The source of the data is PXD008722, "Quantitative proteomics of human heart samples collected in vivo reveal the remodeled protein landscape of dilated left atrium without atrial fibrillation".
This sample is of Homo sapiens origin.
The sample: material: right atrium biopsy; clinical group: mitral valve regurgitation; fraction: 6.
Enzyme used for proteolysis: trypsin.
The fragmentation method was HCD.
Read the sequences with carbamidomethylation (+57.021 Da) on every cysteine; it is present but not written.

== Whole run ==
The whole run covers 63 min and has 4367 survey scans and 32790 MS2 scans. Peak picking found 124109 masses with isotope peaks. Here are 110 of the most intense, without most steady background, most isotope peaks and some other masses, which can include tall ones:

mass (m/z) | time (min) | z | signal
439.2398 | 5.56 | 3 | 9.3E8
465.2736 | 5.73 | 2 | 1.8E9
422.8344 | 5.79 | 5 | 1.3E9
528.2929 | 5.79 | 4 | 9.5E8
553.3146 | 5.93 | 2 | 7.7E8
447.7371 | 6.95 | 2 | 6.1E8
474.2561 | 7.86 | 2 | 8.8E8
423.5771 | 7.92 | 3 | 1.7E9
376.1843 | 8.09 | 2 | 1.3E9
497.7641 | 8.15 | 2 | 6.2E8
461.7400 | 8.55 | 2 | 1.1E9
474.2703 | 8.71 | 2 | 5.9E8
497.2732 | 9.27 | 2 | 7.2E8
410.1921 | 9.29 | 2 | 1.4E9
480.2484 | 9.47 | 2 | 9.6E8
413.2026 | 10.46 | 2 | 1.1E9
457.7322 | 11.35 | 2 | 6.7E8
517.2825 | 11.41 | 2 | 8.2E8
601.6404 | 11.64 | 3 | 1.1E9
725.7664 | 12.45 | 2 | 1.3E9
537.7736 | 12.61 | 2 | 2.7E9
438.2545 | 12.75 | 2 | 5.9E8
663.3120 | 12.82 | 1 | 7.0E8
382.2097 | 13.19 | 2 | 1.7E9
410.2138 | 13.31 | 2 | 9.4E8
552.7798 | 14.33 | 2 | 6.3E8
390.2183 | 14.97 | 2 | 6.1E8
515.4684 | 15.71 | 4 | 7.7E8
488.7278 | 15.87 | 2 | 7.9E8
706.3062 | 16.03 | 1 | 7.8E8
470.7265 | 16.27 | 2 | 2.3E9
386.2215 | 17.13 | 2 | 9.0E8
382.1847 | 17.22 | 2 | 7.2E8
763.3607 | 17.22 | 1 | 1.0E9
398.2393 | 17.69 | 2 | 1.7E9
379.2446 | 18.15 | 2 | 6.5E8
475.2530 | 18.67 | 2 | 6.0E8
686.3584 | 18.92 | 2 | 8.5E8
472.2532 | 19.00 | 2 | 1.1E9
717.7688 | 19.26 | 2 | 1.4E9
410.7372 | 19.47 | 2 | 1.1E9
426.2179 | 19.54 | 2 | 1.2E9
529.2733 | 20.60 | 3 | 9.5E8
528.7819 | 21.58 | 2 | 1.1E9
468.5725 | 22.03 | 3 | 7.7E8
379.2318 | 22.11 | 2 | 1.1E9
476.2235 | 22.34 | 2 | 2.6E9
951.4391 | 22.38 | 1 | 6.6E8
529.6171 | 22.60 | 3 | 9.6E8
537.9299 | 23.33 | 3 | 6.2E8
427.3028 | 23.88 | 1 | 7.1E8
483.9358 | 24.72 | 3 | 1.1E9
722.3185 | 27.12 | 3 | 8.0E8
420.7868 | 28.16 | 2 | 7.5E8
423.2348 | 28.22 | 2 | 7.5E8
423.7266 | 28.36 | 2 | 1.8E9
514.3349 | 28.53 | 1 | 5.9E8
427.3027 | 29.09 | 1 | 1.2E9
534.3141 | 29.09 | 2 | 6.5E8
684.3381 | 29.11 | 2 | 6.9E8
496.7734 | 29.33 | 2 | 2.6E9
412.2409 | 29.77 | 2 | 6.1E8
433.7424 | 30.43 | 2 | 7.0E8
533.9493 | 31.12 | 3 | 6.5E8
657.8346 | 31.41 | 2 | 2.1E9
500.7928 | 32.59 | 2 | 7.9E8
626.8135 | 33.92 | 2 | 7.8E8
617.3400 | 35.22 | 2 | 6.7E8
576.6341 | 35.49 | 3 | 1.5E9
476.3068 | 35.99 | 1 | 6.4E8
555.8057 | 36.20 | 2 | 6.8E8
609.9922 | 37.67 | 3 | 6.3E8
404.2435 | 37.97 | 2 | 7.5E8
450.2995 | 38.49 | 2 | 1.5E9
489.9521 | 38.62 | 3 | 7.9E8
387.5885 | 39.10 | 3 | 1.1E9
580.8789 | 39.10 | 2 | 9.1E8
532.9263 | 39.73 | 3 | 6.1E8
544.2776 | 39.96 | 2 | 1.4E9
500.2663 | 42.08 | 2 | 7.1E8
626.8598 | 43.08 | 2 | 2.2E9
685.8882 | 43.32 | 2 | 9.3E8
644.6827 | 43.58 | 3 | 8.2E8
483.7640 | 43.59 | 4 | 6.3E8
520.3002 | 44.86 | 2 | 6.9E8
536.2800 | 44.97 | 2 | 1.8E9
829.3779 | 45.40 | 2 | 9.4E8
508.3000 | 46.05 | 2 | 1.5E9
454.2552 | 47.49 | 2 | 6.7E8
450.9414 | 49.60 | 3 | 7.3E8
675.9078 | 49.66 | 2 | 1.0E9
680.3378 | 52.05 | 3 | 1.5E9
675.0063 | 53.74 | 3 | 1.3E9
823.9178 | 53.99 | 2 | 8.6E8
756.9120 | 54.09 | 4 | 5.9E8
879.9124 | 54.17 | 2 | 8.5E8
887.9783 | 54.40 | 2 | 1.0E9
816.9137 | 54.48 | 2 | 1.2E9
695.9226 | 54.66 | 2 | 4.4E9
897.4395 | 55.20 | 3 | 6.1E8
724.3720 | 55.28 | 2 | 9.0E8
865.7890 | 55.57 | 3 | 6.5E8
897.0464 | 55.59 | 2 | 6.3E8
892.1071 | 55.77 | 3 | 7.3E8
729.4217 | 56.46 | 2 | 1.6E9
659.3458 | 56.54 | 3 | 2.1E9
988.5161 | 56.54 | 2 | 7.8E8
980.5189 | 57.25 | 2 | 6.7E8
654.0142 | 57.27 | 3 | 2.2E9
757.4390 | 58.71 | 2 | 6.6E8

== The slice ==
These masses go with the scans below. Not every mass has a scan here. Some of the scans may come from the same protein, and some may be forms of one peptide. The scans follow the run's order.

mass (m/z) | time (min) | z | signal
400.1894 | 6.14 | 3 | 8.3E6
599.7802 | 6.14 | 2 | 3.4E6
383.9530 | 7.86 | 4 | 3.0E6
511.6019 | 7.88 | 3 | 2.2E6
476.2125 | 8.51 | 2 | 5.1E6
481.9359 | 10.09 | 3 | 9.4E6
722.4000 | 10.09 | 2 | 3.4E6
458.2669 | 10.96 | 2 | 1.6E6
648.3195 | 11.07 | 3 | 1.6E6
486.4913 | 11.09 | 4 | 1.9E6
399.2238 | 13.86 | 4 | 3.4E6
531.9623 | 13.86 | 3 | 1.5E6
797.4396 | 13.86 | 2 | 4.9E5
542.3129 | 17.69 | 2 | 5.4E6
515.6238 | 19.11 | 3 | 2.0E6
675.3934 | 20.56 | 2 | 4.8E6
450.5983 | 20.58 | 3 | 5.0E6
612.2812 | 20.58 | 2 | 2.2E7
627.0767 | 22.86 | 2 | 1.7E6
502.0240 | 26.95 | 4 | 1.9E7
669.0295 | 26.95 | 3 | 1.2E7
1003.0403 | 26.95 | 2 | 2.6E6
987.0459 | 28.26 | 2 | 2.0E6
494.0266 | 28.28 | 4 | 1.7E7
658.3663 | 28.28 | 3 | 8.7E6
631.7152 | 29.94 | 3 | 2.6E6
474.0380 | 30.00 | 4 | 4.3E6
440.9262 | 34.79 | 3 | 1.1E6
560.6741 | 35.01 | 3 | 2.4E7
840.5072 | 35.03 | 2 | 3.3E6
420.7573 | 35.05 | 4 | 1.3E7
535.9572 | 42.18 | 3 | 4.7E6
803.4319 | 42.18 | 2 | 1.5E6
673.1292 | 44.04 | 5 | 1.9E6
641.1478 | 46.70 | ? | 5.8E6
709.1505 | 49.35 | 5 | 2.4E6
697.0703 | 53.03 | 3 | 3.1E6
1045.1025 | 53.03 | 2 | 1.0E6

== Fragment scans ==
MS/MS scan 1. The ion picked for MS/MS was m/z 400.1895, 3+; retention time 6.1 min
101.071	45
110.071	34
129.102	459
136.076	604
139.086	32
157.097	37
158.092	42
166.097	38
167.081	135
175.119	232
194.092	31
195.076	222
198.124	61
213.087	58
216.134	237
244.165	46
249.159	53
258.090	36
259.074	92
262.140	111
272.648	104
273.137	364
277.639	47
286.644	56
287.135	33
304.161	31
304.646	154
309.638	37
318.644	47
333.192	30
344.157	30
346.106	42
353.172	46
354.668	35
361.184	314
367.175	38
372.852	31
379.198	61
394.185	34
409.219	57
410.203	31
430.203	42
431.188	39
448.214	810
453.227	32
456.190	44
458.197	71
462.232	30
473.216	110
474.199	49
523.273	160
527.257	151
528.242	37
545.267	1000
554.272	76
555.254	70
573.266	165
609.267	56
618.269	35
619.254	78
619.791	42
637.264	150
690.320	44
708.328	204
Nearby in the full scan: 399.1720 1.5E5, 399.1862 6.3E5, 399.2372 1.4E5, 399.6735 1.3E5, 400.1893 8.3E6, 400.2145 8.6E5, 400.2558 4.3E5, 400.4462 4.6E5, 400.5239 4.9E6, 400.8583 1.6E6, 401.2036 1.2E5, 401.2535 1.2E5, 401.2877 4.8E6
Candidate sequences:
- QM(+15.99)SKYPSGER, probability 99%
Labelled peaks:
101.071 a1
136.076 imm Y
158.092 y1-17
175.119 y1
198.124 internal SK-18
216.134 internal SK
258.090 b2-18
259.074 b2-17
273.137 y5^2+
287.135 y2-17
304.161 y2
318.644 b5-18^2+
344.157 y3-17
346.106 b3-17
354.668 y6^2+
361.184 y3
379.198 internal SKY
394.185 parent-18^3+
410.203 y7-17^2+
430.203 y4-18
431.188 y4-17
448.214 y4
453.227 y8-18^2+
462.232 y8^2+
473.216 b4-18
474.199 b4-17
527.257 y5-18
528.242 y5-17
545.267 y5
637.264 b5-17
690.320 y6-18
708.328 y6

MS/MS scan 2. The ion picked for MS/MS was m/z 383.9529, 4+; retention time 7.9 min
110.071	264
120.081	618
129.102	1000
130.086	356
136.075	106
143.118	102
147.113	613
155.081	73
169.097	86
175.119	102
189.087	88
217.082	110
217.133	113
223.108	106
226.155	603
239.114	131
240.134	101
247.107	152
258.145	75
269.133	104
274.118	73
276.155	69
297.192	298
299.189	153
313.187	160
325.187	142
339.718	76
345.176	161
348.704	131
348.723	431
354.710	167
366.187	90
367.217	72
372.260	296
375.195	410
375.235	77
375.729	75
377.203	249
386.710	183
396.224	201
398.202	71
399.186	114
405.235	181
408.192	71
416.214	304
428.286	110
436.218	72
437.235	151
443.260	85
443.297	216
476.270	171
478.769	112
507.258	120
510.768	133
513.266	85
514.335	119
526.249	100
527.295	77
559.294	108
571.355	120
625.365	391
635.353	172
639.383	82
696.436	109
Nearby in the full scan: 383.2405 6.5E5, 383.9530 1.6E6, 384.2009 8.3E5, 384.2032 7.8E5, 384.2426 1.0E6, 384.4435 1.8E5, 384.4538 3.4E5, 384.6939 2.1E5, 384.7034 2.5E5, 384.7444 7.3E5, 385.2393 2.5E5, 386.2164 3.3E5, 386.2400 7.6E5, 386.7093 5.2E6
Candidate sequences:
- KSEAPFTHKVNM(+15.99)K, probability 98%
Labelled peaks:
110.071 imm H
120.081 imm F
129.102 y1-18
130.086 y1-17
147.113 y1
258.145 y6^3+
345.176 b3
354.710 y6-64^2+
386.710 y6^2+
398.202 b4-18
399.186 b4-17
405.235 y7-64^2+
408.192 y3
416.214 b4
437.235 y7^2+
443.260 y4-64
478.769 y8-64^2+
507.258 y4
510.768 y8^2+
513.266 b5
527.295 y9-64^2+
559.294 y9^2+
571.355 y5-64
635.353 y5

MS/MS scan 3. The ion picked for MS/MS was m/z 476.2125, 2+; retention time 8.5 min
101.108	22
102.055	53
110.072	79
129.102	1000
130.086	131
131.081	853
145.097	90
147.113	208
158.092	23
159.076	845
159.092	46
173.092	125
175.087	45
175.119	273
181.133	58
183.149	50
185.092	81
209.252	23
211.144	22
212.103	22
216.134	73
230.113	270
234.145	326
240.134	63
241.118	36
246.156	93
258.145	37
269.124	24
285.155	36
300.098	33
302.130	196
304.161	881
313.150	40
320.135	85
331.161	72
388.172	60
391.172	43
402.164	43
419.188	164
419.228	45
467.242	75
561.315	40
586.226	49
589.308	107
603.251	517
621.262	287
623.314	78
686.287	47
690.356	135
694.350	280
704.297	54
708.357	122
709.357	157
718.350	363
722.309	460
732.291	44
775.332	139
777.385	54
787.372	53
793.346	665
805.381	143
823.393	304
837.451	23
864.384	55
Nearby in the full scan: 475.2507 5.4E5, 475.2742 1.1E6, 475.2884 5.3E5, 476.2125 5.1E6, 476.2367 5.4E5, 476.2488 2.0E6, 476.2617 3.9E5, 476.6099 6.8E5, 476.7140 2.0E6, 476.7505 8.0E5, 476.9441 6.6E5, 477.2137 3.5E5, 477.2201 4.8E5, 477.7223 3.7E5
Candidate sequences:
- SAATW(+15.99)DER, probability 90%
Labelled peaks:
102.055 imm E
131.081 a2
145.097 internal AT-28
158.092 y1-17
159.076 b2
159.092 imm W
173.092 internal AT
175.119 y1
212.103 b3-18
230.113 b3
302.130 y4-18^2+
304.161 y2
313.150 b4-18
331.161 b4
388.172 y6-18^2+
402.164 y3-17
419.188 y3
603.251 y4-18
621.262 y4
704.297 y5-18
722.309 y5
775.332 y6-18
793.346 y6
864.384 y7

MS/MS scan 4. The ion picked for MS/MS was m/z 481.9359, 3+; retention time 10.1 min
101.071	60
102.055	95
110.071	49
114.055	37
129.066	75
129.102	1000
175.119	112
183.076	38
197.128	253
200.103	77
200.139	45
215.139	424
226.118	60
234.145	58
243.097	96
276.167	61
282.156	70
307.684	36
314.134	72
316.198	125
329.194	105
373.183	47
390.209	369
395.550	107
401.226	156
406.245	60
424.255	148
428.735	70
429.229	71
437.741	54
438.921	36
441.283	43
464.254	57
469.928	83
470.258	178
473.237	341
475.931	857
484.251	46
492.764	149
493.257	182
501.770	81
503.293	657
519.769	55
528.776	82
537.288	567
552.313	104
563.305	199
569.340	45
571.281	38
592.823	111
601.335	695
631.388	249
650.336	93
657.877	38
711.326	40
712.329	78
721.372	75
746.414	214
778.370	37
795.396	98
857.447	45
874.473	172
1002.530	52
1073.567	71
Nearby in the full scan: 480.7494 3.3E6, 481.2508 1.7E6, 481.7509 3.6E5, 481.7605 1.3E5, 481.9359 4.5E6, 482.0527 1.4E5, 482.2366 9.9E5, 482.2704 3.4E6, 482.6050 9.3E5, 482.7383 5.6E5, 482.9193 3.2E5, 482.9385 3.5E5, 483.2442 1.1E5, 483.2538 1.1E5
Candidate sequences:
- EIKAQQDKLNTR, probability 99%
Labelled peaks:
101.071 imm Q
102.055 a1
175.119 y1
200.103 internal AQ
200.139 internal KA
215.139 a2
276.167 y2
307.684 y5-17^2+
316.198 y5^2+
373.183 y3-17
390.209 y3
401.226 y10^3+
424.255 b4-18
428.735 y7-18^2+
429.229 y7-17^2+
437.741 y7^2+
438.921 y11^3+
441.283 internal IKAQ
475.931 parent-18^3+
492.764 y8-18^2+
493.257 y8-17^2+
501.770 y8^2+
503.293 y4
528.776 y9-17^2+
537.288 y9^2+
552.313 b5-18
592.823 y10-17^2+
601.335 y10^2+
631.388 y5
657.877 y11^2+
746.414 y6
795.396 b7-18
857.447 y7-17
874.473 y7
1002.530 y8
1073.567 y9

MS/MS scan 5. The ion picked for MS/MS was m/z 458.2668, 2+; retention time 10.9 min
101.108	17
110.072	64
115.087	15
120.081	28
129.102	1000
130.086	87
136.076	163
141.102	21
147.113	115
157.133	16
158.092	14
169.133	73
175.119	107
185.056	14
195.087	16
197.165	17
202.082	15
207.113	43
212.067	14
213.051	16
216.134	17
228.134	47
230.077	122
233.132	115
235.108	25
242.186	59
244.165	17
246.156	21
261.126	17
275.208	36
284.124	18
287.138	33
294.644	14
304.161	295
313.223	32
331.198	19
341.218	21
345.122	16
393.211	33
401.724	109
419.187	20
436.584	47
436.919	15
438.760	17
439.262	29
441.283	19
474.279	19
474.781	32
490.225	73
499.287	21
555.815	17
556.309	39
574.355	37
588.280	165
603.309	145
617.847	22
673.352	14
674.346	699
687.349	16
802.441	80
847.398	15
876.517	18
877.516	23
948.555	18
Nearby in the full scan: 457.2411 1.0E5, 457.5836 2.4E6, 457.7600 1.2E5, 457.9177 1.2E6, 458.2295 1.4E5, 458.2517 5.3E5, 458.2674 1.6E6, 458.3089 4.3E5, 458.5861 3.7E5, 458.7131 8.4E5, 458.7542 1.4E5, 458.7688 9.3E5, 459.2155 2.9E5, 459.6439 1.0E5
Candidate sequences:
- IKALADER, probability 99%
Labelled peaks:
101.108 imm K
158.092 y1-17
175.119 y1
242.186 b2
287.138 y2-17
304.161 y2
313.223 b3
393.211 y7-17^2+
401.724 y7^2+
419.187 y3
490.225 y4
603.309 y5
674.346 y6
802.441 y7

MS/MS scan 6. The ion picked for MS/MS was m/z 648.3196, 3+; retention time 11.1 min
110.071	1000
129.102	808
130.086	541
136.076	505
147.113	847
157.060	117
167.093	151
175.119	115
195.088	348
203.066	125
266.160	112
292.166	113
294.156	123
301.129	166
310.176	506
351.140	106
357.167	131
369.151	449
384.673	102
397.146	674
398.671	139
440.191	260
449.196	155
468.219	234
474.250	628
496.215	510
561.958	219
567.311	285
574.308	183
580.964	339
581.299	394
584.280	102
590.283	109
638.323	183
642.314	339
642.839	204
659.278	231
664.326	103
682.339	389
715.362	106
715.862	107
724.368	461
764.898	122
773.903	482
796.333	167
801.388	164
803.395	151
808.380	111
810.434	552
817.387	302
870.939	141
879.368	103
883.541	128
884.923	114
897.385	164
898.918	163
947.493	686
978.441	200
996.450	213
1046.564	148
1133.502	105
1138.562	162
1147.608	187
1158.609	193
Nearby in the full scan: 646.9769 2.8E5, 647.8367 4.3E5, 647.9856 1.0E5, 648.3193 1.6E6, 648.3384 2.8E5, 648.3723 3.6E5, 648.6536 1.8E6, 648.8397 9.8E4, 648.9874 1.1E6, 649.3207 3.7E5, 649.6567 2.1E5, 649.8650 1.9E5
Candidate sequences:
- SDGHVYHTVHKDSGLYK, probability 99%
Labelled peaks:
110.071 imm H
129.102 y1-18
130.086 y1-17
136.076 imm Y
147.113 y1
167.093 internal GH-28
195.088 internal GH
203.066 b2
266.160 internal HK
292.166 y2-18
294.156 internal GHV
301.129 internal YH
310.176 y2
369.151 a4
397.146 b4
398.671 b7^2+
440.191 b8-18^2+
449.196 b8^2+
468.219 a5
474.250 y8^2+
496.215 b5
561.958 y14^3+
567.311 y5
574.308 y10^2+
580.964 y15^3+
581.299 y15^3+ M+1
642.314 parent-18^3+
642.839 y11^2+
659.278 b6
664.326 y6-18
682.339 y6
715.362 y12-18^2+
715.862 y12-17^2+
724.368 y12^2+
764.898 y13-18^2+
773.903 y13^2+
796.333 b7
808.380 b15-18^2+
810.434 y7
817.387 b15^2+
870.939 y15^2+
879.368 b8-18
897.385 b8
898.918 b16^2+
947.493 y8
978.441 b9-18
996.450 b9
1046.564 y9
1133.502 b10
1147.608 y10

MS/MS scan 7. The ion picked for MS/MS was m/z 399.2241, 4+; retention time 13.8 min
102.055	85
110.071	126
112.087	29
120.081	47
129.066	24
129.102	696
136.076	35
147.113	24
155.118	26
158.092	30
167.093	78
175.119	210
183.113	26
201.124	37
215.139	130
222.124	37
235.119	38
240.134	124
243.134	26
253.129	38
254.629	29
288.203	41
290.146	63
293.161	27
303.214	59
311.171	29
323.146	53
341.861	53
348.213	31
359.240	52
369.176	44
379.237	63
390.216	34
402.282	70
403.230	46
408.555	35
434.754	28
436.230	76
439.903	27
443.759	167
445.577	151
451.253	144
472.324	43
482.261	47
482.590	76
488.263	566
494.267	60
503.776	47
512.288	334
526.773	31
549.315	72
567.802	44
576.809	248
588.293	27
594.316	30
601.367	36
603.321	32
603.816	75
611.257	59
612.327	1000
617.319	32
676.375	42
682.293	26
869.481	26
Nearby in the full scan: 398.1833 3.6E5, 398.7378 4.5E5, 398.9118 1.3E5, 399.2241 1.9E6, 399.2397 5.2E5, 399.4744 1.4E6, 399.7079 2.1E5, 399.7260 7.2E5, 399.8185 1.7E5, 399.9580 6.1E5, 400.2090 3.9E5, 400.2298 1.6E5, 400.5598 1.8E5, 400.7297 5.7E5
Candidate sequences:
- LEKAEHERELALR, probability 99%
Labelled peaks:
102.055 imm E
110.071 imm H
112.087 imm R-17
158.092 y1-17
175.119 y1
215.139 a2
243.134 b2
288.203 y2
341.861 y8^3+
359.240 y3
379.237 y6^2+
408.555 y10^3+
434.754 y7-18^2+
436.230 b11^3+
443.759 y7^2+
451.253 y11^3+
472.324 y4
494.267 y12^3+
503.776 y8-17^2+
512.288 y8^2+
567.802 y9-18^2+
576.809 y9^2+
601.367 y5
603.321 y10-18^2+
603.816 y10-17^2+
612.327 y10^2+
676.375 y11^2+
869.481 y7-17

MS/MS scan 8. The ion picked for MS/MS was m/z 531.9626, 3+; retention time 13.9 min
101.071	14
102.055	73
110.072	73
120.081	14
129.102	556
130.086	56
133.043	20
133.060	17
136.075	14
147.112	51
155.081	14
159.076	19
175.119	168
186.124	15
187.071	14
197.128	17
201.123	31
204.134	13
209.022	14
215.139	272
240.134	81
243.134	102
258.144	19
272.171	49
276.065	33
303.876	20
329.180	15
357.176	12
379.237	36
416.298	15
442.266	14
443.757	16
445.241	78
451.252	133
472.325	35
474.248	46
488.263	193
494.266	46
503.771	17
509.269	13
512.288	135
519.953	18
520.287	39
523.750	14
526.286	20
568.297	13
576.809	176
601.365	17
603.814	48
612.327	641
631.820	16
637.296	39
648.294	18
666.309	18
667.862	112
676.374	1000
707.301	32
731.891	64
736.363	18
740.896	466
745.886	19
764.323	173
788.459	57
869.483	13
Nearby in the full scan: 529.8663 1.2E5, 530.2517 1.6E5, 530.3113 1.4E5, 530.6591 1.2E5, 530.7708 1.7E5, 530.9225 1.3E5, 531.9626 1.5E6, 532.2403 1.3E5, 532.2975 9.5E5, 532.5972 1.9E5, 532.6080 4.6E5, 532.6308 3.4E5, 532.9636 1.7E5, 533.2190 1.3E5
The same neutral mass as scan 7, in a different charge state and at about the same time. Recurring here: scan 7's y6^2+, y7^2+, y8^2+, y9^2+, y10^2+, y11^2+, y11^3+ and y12^3+.
Candidate sequences:
- LEKAEHERELALR, probability 99%
Labelled peaks:
102.055 imm E
110.072 imm H
175.119 y1
215.139 a2
240.134 internal EK-18
243.134 b2
258.144 internal EK
329.180 internal EKA
379.237 y6^2+
442.266 b4
443.757 y7^2+
451.252 y11^3+
472.325 y4
494.266 y12^3+
503.771 y8-17^2+
512.288 y8^2+
526.286 parent-17^3+
568.297 y9-17^2+
576.809 y9^2+
601.365 y5
603.814 y10-17^2+
612.327 y10^2+
667.862 y11-17^2+
676.374 y11^2+
731.891 y12-18^2+
740.896 y12^2+
869.483 y7-17

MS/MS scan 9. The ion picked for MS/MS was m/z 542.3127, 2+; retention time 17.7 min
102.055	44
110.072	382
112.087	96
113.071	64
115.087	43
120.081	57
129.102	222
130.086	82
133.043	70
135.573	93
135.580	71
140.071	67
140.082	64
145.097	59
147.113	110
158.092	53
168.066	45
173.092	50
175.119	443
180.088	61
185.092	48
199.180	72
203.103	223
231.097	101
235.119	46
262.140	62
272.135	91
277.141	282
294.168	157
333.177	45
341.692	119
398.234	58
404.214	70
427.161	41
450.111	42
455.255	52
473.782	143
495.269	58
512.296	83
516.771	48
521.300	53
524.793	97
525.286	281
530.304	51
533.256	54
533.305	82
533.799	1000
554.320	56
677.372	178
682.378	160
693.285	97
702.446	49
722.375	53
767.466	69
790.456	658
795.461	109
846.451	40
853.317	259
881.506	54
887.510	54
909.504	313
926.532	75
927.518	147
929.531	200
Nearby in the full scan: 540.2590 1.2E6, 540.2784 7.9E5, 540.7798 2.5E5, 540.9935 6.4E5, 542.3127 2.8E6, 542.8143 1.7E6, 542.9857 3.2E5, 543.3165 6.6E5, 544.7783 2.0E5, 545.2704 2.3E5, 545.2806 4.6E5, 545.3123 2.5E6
Candidate sequences:
- HRLFQLNR, probability 99%
Labelled peaks:
110.072 imm H
112.087 imm R-17
120.081 imm F
158.092 y1-17
175.119 y1
272.135 y2-17
277.141 b2-17
294.168 b2
333.177 b5-17^2+
341.692 b5^2+
398.234 b6^2+
455.255 b7^2+
473.782 y7^2+
512.296 y4-18
530.304 y4
533.305 parent-18^2+
533.799 parent-17^2+
554.320 b4
677.372 y5
682.378 b5
767.466 a6
790.456 y6
795.461 b6
881.506 a7
909.504 b7
929.531 y7-17

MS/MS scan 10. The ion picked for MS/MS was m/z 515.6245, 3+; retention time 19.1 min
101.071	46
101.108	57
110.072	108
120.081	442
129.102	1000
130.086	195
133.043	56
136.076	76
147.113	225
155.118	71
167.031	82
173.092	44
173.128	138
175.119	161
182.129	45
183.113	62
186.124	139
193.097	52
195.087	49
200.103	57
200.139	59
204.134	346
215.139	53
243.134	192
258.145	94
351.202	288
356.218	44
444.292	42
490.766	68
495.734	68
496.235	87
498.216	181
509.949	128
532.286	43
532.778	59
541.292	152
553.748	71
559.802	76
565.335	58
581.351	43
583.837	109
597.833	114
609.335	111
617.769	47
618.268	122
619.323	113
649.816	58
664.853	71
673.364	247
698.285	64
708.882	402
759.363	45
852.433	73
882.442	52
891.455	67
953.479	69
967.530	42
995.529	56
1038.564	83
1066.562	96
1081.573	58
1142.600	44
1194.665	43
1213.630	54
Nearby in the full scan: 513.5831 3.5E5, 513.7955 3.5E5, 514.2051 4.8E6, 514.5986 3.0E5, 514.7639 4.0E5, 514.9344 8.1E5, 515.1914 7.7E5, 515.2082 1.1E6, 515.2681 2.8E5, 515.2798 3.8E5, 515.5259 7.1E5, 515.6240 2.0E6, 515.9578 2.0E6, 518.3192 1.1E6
Candidate sequences:
- KAQVARPGGDTIFGK, probability 99%
Labelled peaks:
101.071 imm Q
101.108 a1
120.081 imm F
129.102 y1-18
130.086 y1-17
147.113 y1
182.129 b2-18
183.113 b2-17
186.124 y2-18
200.103 internal AQ
200.139 b2
204.134 y2
215.139 internal TI
351.202 y3
490.766 b10^2+
509.949 parent-17^3+
532.286 b11-18^2+
532.778 b11-17^2+
541.292 b11^2+
559.802 y11^2+
565.335 y5
597.833 b12^2+
609.335 y12^2+
664.853 y13-17^2+
673.364 y13^2+
708.882 y14^2+
891.455 y9
1081.573 b11
1194.665 b12

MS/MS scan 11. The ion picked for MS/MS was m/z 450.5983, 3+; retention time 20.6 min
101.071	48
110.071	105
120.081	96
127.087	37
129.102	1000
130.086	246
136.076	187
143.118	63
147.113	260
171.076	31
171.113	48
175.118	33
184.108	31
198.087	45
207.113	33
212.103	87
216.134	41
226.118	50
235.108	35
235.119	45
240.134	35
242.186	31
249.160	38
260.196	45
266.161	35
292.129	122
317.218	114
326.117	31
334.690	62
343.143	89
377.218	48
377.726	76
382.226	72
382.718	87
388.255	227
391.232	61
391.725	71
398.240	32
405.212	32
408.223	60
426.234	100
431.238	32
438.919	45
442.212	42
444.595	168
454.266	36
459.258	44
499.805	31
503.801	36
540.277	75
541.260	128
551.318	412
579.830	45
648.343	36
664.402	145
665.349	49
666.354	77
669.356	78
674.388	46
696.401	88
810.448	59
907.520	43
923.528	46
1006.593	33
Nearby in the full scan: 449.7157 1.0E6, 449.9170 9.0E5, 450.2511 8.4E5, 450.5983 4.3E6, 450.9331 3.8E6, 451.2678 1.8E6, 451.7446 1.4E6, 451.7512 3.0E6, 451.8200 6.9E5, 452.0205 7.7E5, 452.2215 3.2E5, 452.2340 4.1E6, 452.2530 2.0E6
Candidate sequences:
- QSKVDKLYAGLK, probability 99%
Labelled peaks:
101.071 a1
129.102 y1-18
130.086 y1-17
136.076 imm Y
143.118 internal GL-28
147.113 y1
171.113 internal GL
198.087 b2-18
207.113 internal YA-28
216.134 internal SK
235.108 internal YA
242.186 y2-18
260.196 y2
292.129 internal YAG
317.218 y3
334.690 b6-18^2+
388.255 y4
391.232 b7-18^2+
391.725 b7-17^2+
405.212 internal LYAG
426.234 b4-17
444.595 parent-18^3+
454.266 y8^2+
503.801 y9^2+
540.277 b5-18
541.260 b5-17
551.318 y5
664.402 y6
669.356 b6-17
907.520 y8
1006.593 y9

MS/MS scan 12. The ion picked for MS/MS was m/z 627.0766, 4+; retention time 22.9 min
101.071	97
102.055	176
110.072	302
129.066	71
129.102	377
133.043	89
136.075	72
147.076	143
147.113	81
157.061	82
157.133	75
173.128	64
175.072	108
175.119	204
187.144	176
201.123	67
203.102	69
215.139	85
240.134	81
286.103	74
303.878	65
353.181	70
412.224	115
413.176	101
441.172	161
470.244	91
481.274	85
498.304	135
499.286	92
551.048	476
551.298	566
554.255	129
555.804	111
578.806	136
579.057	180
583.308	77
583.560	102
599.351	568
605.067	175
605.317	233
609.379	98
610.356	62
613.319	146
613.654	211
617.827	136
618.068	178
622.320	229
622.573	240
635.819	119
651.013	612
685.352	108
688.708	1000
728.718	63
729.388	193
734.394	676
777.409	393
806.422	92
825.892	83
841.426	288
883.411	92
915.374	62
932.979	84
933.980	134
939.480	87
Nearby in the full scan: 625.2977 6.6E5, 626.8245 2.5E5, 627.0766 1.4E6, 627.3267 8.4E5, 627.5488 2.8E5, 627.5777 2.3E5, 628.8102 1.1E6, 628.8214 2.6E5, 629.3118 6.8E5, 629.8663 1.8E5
Candidate sequences:
- SSEHLLRPSQVCPQRPLSQER as its M+1 isotope, probability 99%
Labelled peaks:
101.071 imm Q
102.055 imm E
110.072 imm H
133.043 imm C(cam)
147.076 a2
157.061 b2-18
173.128 internal LS-28
175.072 b2
175.119 y1
201.123 internal LS
286.103 b3-18
412.224 b7^2+
413.176 a4
441.172 b4
551.048 y18^4+
551.298 y18^4+ M+1
554.255 b5
555.804 y9^2+
583.308 y19^4+
583.560 y19^4+ M+1
605.067 y20^4+
605.317 y20^4+ M+1
613.319 y15^3+
613.654 y15^3+ M+1
617.827 b11^2+
622.320 parent-18^4+
622.573 parent-17^4+
635.819 y10^2+
651.013 y16^3+
685.352 y11^2+
688.708 y17^3+
729.388 y6
734.394 y18^3+
806.422 y20^3+
841.426 y14^2+

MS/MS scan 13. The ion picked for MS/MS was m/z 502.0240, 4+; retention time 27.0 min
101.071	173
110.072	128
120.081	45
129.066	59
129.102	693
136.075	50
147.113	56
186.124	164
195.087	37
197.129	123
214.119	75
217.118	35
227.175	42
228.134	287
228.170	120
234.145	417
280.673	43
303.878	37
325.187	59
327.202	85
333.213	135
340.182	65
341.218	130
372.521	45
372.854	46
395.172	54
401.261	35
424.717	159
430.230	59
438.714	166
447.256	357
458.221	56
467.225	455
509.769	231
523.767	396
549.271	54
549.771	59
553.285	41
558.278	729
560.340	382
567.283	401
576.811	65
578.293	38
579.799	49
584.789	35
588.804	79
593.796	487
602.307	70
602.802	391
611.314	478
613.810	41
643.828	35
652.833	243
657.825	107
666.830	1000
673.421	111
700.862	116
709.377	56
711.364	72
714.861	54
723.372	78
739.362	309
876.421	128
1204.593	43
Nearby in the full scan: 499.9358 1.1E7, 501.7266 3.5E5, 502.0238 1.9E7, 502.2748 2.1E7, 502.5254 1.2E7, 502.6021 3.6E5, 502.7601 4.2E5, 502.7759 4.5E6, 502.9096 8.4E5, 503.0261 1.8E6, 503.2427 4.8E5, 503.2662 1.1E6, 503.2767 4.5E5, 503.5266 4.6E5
Candidate sequences:
- LRNW(+31.99)HHGLSAQILNVKS, probability 85%
Labelled peaks:
101.071 imm Q
110.072 imm H
186.124 internal NV-28
195.087 internal HG
214.119 internal NV
217.118 y2-17
227.175 internal IL
228.134 internal LN
228.170 internal VK
234.145 y2
280.673 y5^2+
327.202 internal LNV
333.213 y3
341.218 internal ILN
430.230 y4-17
438.714 b6^2+
447.256 y4
458.221 b7-18^2+
467.225 b7^2+
523.767 b8^2+
558.278 b9-18^2+
560.340 y5
567.283 b9^2+
593.796 b10-18^2+
602.307 b4
602.802 b10^2+
657.825 b11-18^2+
666.830 b11^2+
673.421 y6
711.364 a5
714.861 b12-17^2+
723.372 b12^2+
739.362 b5
876.421 b6
1204.593 b10

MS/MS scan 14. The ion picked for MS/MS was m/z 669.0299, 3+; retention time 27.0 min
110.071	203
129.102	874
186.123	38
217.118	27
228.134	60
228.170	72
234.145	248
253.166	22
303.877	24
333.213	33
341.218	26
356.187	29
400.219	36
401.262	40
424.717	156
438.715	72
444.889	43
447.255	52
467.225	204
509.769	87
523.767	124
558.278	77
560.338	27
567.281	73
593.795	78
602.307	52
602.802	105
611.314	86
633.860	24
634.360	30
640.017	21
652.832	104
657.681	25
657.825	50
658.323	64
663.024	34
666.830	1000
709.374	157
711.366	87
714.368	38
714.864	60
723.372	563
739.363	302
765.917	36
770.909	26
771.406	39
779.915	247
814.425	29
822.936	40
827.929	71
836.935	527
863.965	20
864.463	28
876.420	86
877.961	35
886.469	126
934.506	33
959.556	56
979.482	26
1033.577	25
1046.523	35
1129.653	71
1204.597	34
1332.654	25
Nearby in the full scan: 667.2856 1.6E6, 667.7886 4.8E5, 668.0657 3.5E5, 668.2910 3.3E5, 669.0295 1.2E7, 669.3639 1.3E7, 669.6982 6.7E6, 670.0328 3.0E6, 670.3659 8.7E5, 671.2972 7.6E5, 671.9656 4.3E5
The same neutral mass as scan 13, at another charge and at about the same time. Shared peaks include that scan's b10, b10^2+, b11^2+, b12^2+, y2, y3, y4 and y5.
Candidate sequences:
- LRNW(+31.99)HHGLSAQILNVKS, probability 85%
Labelled peaks:
110.071 imm H
217.118 y2-17
228.134 internal LN
228.170 internal VK
234.145 y2
253.166 b2-17
333.213 y3
341.218 internal ILN
400.219 internal LSAQ
438.715 b6^2+
447.255 y4
467.225 b7^2+
523.767 b8^2+
558.278 b9-18^2+
560.338 y5
567.281 b9^2+
593.795 b10-18^2+
602.307 b4
602.802 b10^2+
633.860 y12^2+
634.360 y12^2+ M+1
657.825 b11-18^2+
658.323 b11-17^2+
663.024 parent-18^3+
666.830 b11^2+
711.366 a5
714.368 b12-18^2+
714.864 b12-17^2+
723.372 b12^2+
739.363 b5
770.909 b13-18^2+
771.406 b13-17^2+
779.915 b13^2+
827.929 b14-18^2+
836.935 b14^2+
876.420 b6
877.961 b15-17^2+
886.469 b15^2+
959.556 y9
1046.523 b8
1129.653 y11
1204.597 b10
1332.654 b11

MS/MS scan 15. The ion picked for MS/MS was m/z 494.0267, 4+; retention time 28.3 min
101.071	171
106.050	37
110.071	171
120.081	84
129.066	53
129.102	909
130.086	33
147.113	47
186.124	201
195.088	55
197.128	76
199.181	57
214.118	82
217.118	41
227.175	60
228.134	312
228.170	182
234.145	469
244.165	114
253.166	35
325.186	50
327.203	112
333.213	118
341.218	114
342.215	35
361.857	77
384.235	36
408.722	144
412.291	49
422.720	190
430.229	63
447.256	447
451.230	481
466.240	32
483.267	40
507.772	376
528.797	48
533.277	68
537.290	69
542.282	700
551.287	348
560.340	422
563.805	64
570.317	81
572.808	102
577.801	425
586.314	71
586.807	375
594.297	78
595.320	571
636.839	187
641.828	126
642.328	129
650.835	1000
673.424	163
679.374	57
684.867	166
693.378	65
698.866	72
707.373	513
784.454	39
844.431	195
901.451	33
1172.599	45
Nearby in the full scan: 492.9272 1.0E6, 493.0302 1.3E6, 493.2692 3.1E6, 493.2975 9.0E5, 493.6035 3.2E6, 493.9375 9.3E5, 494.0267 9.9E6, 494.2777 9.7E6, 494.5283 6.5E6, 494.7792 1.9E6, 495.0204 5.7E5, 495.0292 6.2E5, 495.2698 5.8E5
Against scan 13, the neutral mass is about 31.99 Da lighter. The peaks in common include scan 13's y2, y3, y4, y5 and y6. Moved by the same mass, divided by the ion's charge: that scan's b4 to 570.317, b5 to 707.373, b6 to 844.431, b6^2+ to 422.720, b7^2+ to 451.230.
Candidate sequences:
- LRNWHHGLSAQILNVKS, probability 99%
Labelled peaks:
101.071 imm Q
106.050 y1
110.071 imm H
186.124 internal NV-28
195.088 internal HG
199.181 internal IL-28
214.118 internal NV
217.118 y2-17
227.175 internal IL
228.134 internal LN
228.170 internal VK
234.145 y2
253.166 b2-17
327.203 internal LNV
333.213 y3
341.218 internal ILN
342.215 internal NVK
384.235 b3
422.720 b6^2+
430.229 y4-17
447.256 y4
451.230 b7^2+
507.772 b8^2+
542.282 b9-18^2+
551.287 b9^2+
560.340 y5
570.317 b4
577.801 b10-18^2+
586.807 b10^2+
641.828 b11-18^2+
642.328 b11-17^2+
650.835 b11^2+
673.424 y6
679.374 a5
698.866 b12-17^2+
707.373 b5
784.454 y7-17
844.431 b6
901.451 b7
1172.599 b10

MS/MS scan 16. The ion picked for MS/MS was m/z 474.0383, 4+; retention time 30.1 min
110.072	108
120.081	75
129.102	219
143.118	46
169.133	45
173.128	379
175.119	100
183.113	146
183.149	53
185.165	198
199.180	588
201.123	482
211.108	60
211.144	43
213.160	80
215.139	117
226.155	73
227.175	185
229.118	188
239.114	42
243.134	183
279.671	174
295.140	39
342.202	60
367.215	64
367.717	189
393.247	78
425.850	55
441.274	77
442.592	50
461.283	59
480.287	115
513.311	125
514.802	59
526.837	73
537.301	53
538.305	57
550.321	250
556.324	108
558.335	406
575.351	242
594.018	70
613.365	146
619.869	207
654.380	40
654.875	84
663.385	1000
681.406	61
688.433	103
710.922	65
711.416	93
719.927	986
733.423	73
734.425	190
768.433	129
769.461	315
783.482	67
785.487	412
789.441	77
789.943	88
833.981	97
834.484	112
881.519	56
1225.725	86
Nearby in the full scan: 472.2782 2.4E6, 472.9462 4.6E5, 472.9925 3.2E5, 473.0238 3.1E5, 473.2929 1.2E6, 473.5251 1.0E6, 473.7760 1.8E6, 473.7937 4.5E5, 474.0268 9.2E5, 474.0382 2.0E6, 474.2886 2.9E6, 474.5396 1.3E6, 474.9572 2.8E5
Candidate sequences:
- LLEVLSGERLPKPTKGR, probability 99%
Labelled peaks:
175.119 y1
183.149 internal LP-28
185.165 internal VL-28
199.180 a2
211.108 internal EV-18
211.144 internal LP
213.160 internal VL
215.139 internal LE-28
226.155 internal PK
227.175 b2
229.118 internal EV
243.134 internal LE
279.671 y5^2+
342.202 internal LEV
442.592 y12^3+
461.283 y4
480.287 y13^3+
513.311 y14^3+
526.837 y9^2+
556.324 y15^3+
558.335 y5
594.018 y16^3+
619.869 y11^2+
654.380 y12-18^2+
654.875 y12-17^2+
663.385 y12^2+
710.922 y13-18^2+
711.416 y13-17^2+
719.927 y13^2+
769.461 y14^2+
783.482 y7
833.981 y15^2+
834.484 y15^2+ M+1
881.519 y16-18^2+
Probably co-isolated: LSINTHPSQKPLSITVR/4 at m/z 473.53, with b2 201.123, y5 575.351, y6 688.433, y7 785.487, y11 1225.725

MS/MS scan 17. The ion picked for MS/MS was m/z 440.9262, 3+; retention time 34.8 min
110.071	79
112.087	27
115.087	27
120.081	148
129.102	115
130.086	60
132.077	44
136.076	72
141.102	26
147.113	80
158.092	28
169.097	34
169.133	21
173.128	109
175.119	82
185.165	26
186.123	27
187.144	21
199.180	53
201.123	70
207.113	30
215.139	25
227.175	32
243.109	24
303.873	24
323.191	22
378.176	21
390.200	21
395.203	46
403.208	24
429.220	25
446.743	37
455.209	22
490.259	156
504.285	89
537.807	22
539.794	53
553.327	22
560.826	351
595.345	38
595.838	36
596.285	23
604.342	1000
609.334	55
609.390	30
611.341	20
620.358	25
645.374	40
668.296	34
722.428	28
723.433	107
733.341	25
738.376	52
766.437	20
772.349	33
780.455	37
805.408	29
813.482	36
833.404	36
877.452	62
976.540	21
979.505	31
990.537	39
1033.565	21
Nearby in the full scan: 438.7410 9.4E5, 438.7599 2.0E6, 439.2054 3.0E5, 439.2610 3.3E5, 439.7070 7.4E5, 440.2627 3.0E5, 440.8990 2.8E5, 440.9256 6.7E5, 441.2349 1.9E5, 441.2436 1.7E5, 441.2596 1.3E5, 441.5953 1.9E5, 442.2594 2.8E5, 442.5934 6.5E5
Candidate sequences:
- ISLIRETIYGR, probability 99%
Labelled peaks:
112.087 imm R-17
136.076 imm Y
158.092 y1-17
173.128 a2
175.119 y1
187.144 internal TI-28
199.180 internal LI-28
201.123 b2
215.139 internal TI
227.175 internal LI
378.176 y3-17
395.203 y3
504.285 y8^2+
560.826 y9^2+
604.342 y10^2+
609.334 y5
738.376 y6
813.482 b7
877.452 y7-17
990.537 y8-17

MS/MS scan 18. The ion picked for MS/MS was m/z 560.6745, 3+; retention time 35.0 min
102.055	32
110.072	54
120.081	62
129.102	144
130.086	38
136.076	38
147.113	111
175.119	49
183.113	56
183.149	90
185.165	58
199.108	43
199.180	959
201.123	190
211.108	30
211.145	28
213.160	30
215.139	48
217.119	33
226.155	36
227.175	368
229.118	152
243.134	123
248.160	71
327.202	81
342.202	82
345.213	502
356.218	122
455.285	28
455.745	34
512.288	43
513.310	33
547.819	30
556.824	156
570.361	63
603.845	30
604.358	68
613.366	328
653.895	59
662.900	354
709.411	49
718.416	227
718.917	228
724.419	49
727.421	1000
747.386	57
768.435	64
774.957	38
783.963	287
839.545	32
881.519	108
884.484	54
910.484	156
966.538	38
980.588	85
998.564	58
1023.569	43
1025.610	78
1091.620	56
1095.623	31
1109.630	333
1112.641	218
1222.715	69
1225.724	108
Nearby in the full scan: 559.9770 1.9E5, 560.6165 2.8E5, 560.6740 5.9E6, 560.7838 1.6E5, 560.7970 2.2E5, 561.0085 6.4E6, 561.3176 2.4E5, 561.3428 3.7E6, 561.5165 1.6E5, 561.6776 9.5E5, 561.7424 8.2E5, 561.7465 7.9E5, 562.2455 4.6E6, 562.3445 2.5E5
Relative to scan 16, the neutral mass is about 213.12 Da lighter. The peaks in common include scan 16's b2. Shifted by that mass, divided by the ion's charge: scan 16's y4 to 248.160 (y2 here), y5 to 345.213 (y3 here), y7 to 570.361 (y5 here), y11^2+ to 513.310 (y9^2+ here), y12^2+ to 556.824 (y10^2+ here).
Candidate sequences:
- LLEVLSGERLPKPTK, probability 99%
Labelled peaks:
102.055 imm E
129.102 y1-18
130.086 y1-17
147.113 y1
183.113 internal LS-18
183.149 internal LP-28
185.165 internal VL-28
199.108 internal PT
199.180 a2
201.123 internal LS
211.108 internal EV-18
211.145 internal LP
213.160 internal VL
215.139 internal LE-28
226.155 internal PK
227.175 b2
229.118 internal EV
243.134 internal LE
248.160 y2
327.202 y3-18
342.202 internal LEV
345.213 y3
356.218 b3
455.285 b4
513.310 y9^2+
547.819 y10-18^2+
556.824 y10^2+
570.361 y5
604.358 b11^2+
613.366 y11^2+
653.895 y12-18^2+
662.900 y12^2+
718.416 y13-18^2+
718.917 y13-18^2+ M+1
727.421 y13^2+
774.957 y14-18^2+
783.963 y14^2+
839.545 y7
1025.610 y9
1095.623 y10-17
1112.641 y10
1225.724 y11

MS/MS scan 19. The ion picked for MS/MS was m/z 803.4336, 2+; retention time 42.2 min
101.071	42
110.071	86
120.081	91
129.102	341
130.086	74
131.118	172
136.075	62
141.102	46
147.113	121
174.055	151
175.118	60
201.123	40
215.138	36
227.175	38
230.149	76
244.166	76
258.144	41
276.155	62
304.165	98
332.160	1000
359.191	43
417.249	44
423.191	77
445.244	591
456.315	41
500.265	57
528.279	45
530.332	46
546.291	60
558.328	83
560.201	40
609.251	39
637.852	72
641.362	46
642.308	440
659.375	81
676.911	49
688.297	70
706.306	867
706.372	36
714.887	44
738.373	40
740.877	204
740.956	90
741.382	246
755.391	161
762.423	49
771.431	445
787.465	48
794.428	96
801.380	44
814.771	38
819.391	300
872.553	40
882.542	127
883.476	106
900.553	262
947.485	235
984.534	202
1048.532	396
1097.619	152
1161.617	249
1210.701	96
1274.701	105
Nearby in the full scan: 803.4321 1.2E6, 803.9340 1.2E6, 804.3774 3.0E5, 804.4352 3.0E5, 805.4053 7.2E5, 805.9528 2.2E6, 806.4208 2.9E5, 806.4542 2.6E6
Candidate sequences:
- LW(+31.99)ILTKLPGEM(+15.99)EK, probability 85%
Labelled peaks:
129.102 y1-18
130.086 y1-17
147.113 y1
215.138 internal LT
227.175 internal IL
230.149 internal TK
258.144 y2-18
276.155 y2
304.165 a2
332.160 b2
359.191 y3-64
417.249 a3
423.191 y3
445.244 b3
456.315 internal ILTK
530.332 a4
546.291 internal W(+31.99)ILT
558.328 b4
560.201 internal PGEM(+15.99)E
609.251 y5
637.852 y11^2+
641.362 b5-18
642.308 y6-64
659.375 b5
688.297 y6-18
706.306 y6
738.373 y12-17^2+
755.391 y7-64
771.431 parent-64^2+
787.465 b6
794.428 parent-18^2+
801.380 y7-18
819.391 y7
872.553 a7
882.542 b7-18
900.553 b7
947.485 y8
984.534 y9-64
1048.532 y9
1097.619 y10-64
1161.617 y10
1210.701 y11-64
1274.701 y11

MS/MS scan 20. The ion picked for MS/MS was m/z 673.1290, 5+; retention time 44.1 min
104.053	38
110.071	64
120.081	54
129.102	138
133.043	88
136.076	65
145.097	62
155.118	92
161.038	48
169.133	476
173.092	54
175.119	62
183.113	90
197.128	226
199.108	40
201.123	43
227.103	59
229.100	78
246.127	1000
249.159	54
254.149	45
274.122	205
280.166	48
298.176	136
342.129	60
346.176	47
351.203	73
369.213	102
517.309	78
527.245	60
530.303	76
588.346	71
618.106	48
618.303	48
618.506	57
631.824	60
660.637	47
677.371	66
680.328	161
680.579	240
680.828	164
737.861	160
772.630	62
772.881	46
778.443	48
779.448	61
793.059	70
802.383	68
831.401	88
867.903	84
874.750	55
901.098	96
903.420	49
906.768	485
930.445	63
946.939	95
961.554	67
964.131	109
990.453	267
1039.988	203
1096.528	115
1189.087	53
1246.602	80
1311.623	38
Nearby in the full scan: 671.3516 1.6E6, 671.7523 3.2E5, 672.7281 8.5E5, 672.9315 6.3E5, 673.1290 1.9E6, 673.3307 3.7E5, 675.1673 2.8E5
Candidate sequences:
- CLPVTAPEN(+0.98)GKIVSSAMEPDREYHFGQAVR as its M+2 isotope, probability 90%
Labelled peaks:
104.053 imm M
110.071 imm H
120.081 imm F
133.043 a1
136.076 imm Y
145.097 internal TA-28
169.133 internal PV-28
173.092 internal TA
175.119 y1
183.113 internal VT-18
197.128 internal PV
199.108 internal PE-28
201.123 internal VT
227.103 internal PE
246.127 a2
274.122 b2
280.166 internal PVT-18
298.176 internal PVT
342.129 internal PEN(+0.98)
369.213 internal PVTA
527.245 internal PEN(+0.98)GK
530.303 y5
618.106 y28^5+
618.303 y28^5+ M+1
618.506 y28^5+ M+2
631.824 y10^2+
660.637 y17^3+
677.371 y6
680.328 y11-18^2+
680.828 y11-17^2+
737.861 y12^2+
793.059 y21^3+
802.383 y13^2+
831.401 y22^3+
867.903 y14^2+
903.420 y15^2+
906.768 y24^3+
930.445 y25^3+
946.939 y16^2+
964.131 y26^3+
990.453 y17^2+
1039.988 y18^2+
1096.528 y19^2+
1189.087 y21^2+
1246.602 y22^2+

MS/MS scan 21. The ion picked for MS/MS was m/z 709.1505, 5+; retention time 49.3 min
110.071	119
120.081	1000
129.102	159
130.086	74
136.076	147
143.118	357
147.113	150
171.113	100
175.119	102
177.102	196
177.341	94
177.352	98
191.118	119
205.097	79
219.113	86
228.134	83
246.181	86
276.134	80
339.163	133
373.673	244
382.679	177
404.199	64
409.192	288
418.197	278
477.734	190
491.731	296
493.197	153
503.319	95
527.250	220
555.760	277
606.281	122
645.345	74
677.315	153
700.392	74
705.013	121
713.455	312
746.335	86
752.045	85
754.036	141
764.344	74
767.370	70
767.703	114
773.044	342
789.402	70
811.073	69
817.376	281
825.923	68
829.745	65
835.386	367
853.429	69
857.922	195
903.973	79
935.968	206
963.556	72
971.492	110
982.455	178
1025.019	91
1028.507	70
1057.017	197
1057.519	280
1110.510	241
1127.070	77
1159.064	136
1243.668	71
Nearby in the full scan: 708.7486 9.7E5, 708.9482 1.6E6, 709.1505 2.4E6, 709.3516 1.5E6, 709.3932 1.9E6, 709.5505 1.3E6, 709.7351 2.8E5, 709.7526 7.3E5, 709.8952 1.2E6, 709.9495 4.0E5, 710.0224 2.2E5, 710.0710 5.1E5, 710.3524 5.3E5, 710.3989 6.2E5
Candidate sequences:
- SHMHLASAFAGIGFGNAGVHLCHGM(+15.99)SYPISGLVK as its M+2 isotope, probability 98%
Labelled peaks:
110.071 imm H
120.081 imm F
129.102 y1-18
130.086 y1-17
136.076 imm Y
143.118 internal GI-28
147.113 y1
171.113 internal GI
177.102 internal GF-28
191.118 internal AF-28
205.097 internal GF
219.113 internal AF
228.134 internal GIG
246.181 y2
276.134 internal FAG
339.163 b6^2+
373.673 b7-18^2+
382.679 b7^2+
409.192 b8-18^2+
418.197 b8^2+
491.731 b9^2+
493.197 b4
503.319 y5
527.250 b10^2+
555.760 b11^2+
606.281 b5
677.315 b6
705.013 y20^3+
713.455 y7
746.335 b7-18
754.036 y21^3+
764.344 b7
773.044 y22^3+
817.376 b8-18
825.923 y15-64^2+
829.745 y24^3+
835.386 b8
853.429 y25^3+
857.922 y15^2+
903.973 y17-64^2+
935.968 y17^2+
963.556 y9
971.492 y18^2+
982.455 b9
1025.019 y20-64^2+
1028.507 y19^2+
1057.017 y20^2+
1057.519 y20^2+ M+1
1110.510 b11
1127.070 y22-64^2+
1159.064 y22^2+

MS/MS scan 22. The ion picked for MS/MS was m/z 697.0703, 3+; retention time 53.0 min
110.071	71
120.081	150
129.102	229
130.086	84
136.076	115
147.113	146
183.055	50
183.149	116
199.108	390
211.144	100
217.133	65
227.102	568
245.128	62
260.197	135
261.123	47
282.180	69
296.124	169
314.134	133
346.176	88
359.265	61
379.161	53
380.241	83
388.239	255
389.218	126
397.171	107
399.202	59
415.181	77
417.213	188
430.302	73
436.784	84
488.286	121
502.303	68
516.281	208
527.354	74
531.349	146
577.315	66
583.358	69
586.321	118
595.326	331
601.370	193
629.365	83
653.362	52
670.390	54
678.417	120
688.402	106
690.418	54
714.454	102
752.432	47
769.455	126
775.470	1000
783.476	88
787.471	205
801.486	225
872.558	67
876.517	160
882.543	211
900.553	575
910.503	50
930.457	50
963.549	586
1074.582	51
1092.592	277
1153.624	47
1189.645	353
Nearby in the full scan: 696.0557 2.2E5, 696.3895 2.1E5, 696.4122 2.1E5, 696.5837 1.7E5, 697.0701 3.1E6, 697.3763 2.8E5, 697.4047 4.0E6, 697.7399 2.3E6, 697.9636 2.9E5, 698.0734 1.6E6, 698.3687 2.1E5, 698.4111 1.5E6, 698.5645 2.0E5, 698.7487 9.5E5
Candidate sequences:
- LPYKVLSVPESTPFTAVLK, probability 99%
Labelled peaks:
120.081 imm F
129.102 y1-18
130.086 y1-17
136.076 imm Y
147.113 y1
183.149 a2
199.108 internal TP
211.144 b2
217.133 internal PF-28
227.102 internal PE
245.128 internal PF
260.197 y2
261.123 internal PY
296.124 internal PES-18
314.134 internal PES
346.176 internal TPF
359.265 y3
388.239 y7^2+
389.218 internal PYK
415.181 internal PEST
417.213 internal PFTA
430.302 y4
488.286 internal PYKV
502.303 b4
516.281 internal PFTAV
531.349 y5
583.358 b5-18
586.321 y11-18^2+
595.326 y11^2+
601.370 b5
629.365 internal PFTAVL
678.417 y6
688.402 internal PYKVLS
714.454 b6
775.470 y7
783.476 b7-18
801.486 b7
872.558 a8
876.517 y8
882.543 b8-18
900.553 b8
963.549 y9
1074.582 y10-18
1092.592 y10
1189.645 y11

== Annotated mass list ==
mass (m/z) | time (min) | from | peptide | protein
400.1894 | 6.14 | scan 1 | QM(+15.99)SKYPSGER | CFH (or a close relative)
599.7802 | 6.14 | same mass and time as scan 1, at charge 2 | QM(+15.99)SKYPSGER | CFH (or a close relative)
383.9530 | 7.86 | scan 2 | KSEAPFTHKVNM(+15.99)K | NEXN
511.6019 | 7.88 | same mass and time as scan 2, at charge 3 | KSEAPFTHKVNM(+15.99)K | NEXN
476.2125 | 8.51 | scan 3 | SAATW(+15.99)DER | SPTBN1
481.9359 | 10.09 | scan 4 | EIKAQQDKLNTR | SPTBN1
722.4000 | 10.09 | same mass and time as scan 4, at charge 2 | EIKAQQDKLNTR | SPTBN1
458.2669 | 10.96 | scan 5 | IKALADER | SPTBN1 (or a close relative)
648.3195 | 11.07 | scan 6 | SDGHVYHTVHKDSGLYK | SLC20A2
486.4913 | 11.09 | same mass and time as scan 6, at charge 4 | SDGHVYHTVHKDSGLYK | SLC20A2
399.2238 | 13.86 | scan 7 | LEKAEHERELALR | SPTBN1 (or a close relative)
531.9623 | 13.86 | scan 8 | LEKAEHERELALR | SPTBN1 (or a close relative)
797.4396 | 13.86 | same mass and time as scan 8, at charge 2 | LEKAEHERELALR | SPTBN1 (or a close relative)
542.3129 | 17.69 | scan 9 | HRLFQLNR | SPTBN1
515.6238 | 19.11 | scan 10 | KAQVARPGGDTIFGK | HINT1
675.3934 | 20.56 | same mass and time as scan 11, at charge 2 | QSKVDKLYAGLK | SPTBN1
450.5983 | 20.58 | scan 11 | QSKVDKLYAGLK | SPTBN1
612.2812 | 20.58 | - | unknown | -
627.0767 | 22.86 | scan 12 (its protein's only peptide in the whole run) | SSEHLLRPSQVCPQRPLSQER as its M+1 isotope | CGNL1 (rests on one peptide)
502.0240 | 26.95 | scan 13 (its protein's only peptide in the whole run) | LRNW(+31.99)HHGLSAQILNVKS | LDB3 (rests on one peptide)
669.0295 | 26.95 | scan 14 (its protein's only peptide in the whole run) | LRNW(+31.99)HHGLSAQILNVKS | LDB3 (rests on one peptide)
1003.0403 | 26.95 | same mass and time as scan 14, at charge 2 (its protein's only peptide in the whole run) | LRNW(+31.99)HHGLSAQILNVKS | LDB3 (rests on one peptide)
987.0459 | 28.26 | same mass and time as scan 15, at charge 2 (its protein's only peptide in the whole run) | LRNWHHGLSAQILNVKS | LDB3 (rests on one peptide)
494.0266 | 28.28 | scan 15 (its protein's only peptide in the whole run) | LRNWHHGLSAQILNVKS | LDB3 (rests on one peptide)
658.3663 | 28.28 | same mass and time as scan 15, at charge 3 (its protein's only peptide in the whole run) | LRNWHHGLSAQILNVKS | LDB3 (rests on one peptide)
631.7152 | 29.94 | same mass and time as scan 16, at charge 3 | LLEVLSGERLPKPTKGR | SPTBN1
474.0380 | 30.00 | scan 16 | LLEVLSGERLPKPTKGR | SPTBN1
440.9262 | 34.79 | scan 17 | ISLIRETIYGR | TMLHE
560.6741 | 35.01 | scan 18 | LLEVLSGERLPKPTK | SPTBN1
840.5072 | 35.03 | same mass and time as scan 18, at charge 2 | LLEVLSGERLPKPTK | SPTBN1
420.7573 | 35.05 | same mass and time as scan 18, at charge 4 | LLEVLSGERLPKPTK | SPTBN1
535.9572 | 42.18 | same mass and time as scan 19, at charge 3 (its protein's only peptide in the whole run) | LW(+31.99)ILTKLPGEM(+15.99)EK | LYPLAL1 (rests on one peptide)
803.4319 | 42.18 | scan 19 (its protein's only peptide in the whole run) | LW(+31.99)ILTKLPGEM(+15.99)EK | LYPLAL1 (rests on one peptide)
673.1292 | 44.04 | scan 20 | CLPVTAPEN(+0.98)GKIVSSAMEPDREYHFGQAVR as its M+2 isotope | CFH
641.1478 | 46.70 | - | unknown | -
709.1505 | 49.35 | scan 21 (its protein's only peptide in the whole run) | SHMHLASAFAGIGFGNAGVHLCHGM(+15.99)SYPISGLVK as its M+2 isotope | ADHFE1 (rests on one peptide)
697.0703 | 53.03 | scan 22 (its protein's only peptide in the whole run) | LPYKVLSVPESTPFTAVLK | UFM1 (rests on one peptide)
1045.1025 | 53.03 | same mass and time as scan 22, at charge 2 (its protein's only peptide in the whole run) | LPYKVLSVPESTPFTAVLK | UFM1 (rests on one peptide)

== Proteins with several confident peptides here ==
- Scans 1 and 20: 2 peptides of Complement factor H (CFH, P08603). These scans cover residues 146-175 and 1063-1072 of its 1231 residues. 1 of the peptides could also come from a close relative.
- Scans 3, 4, 5, 7, 8, 9, 11, 16 and 18: 8 peptides of Spectrin beta chain, non-erythrocytic 1 (SPTBN1, Q01082). These scans cover residues 45-52, 91-107, 399-411, 925-936, 1673-1684, 1698-1705 and 2065-2072 of its 2364 residues. 2 of the peptides could also come from a close relative.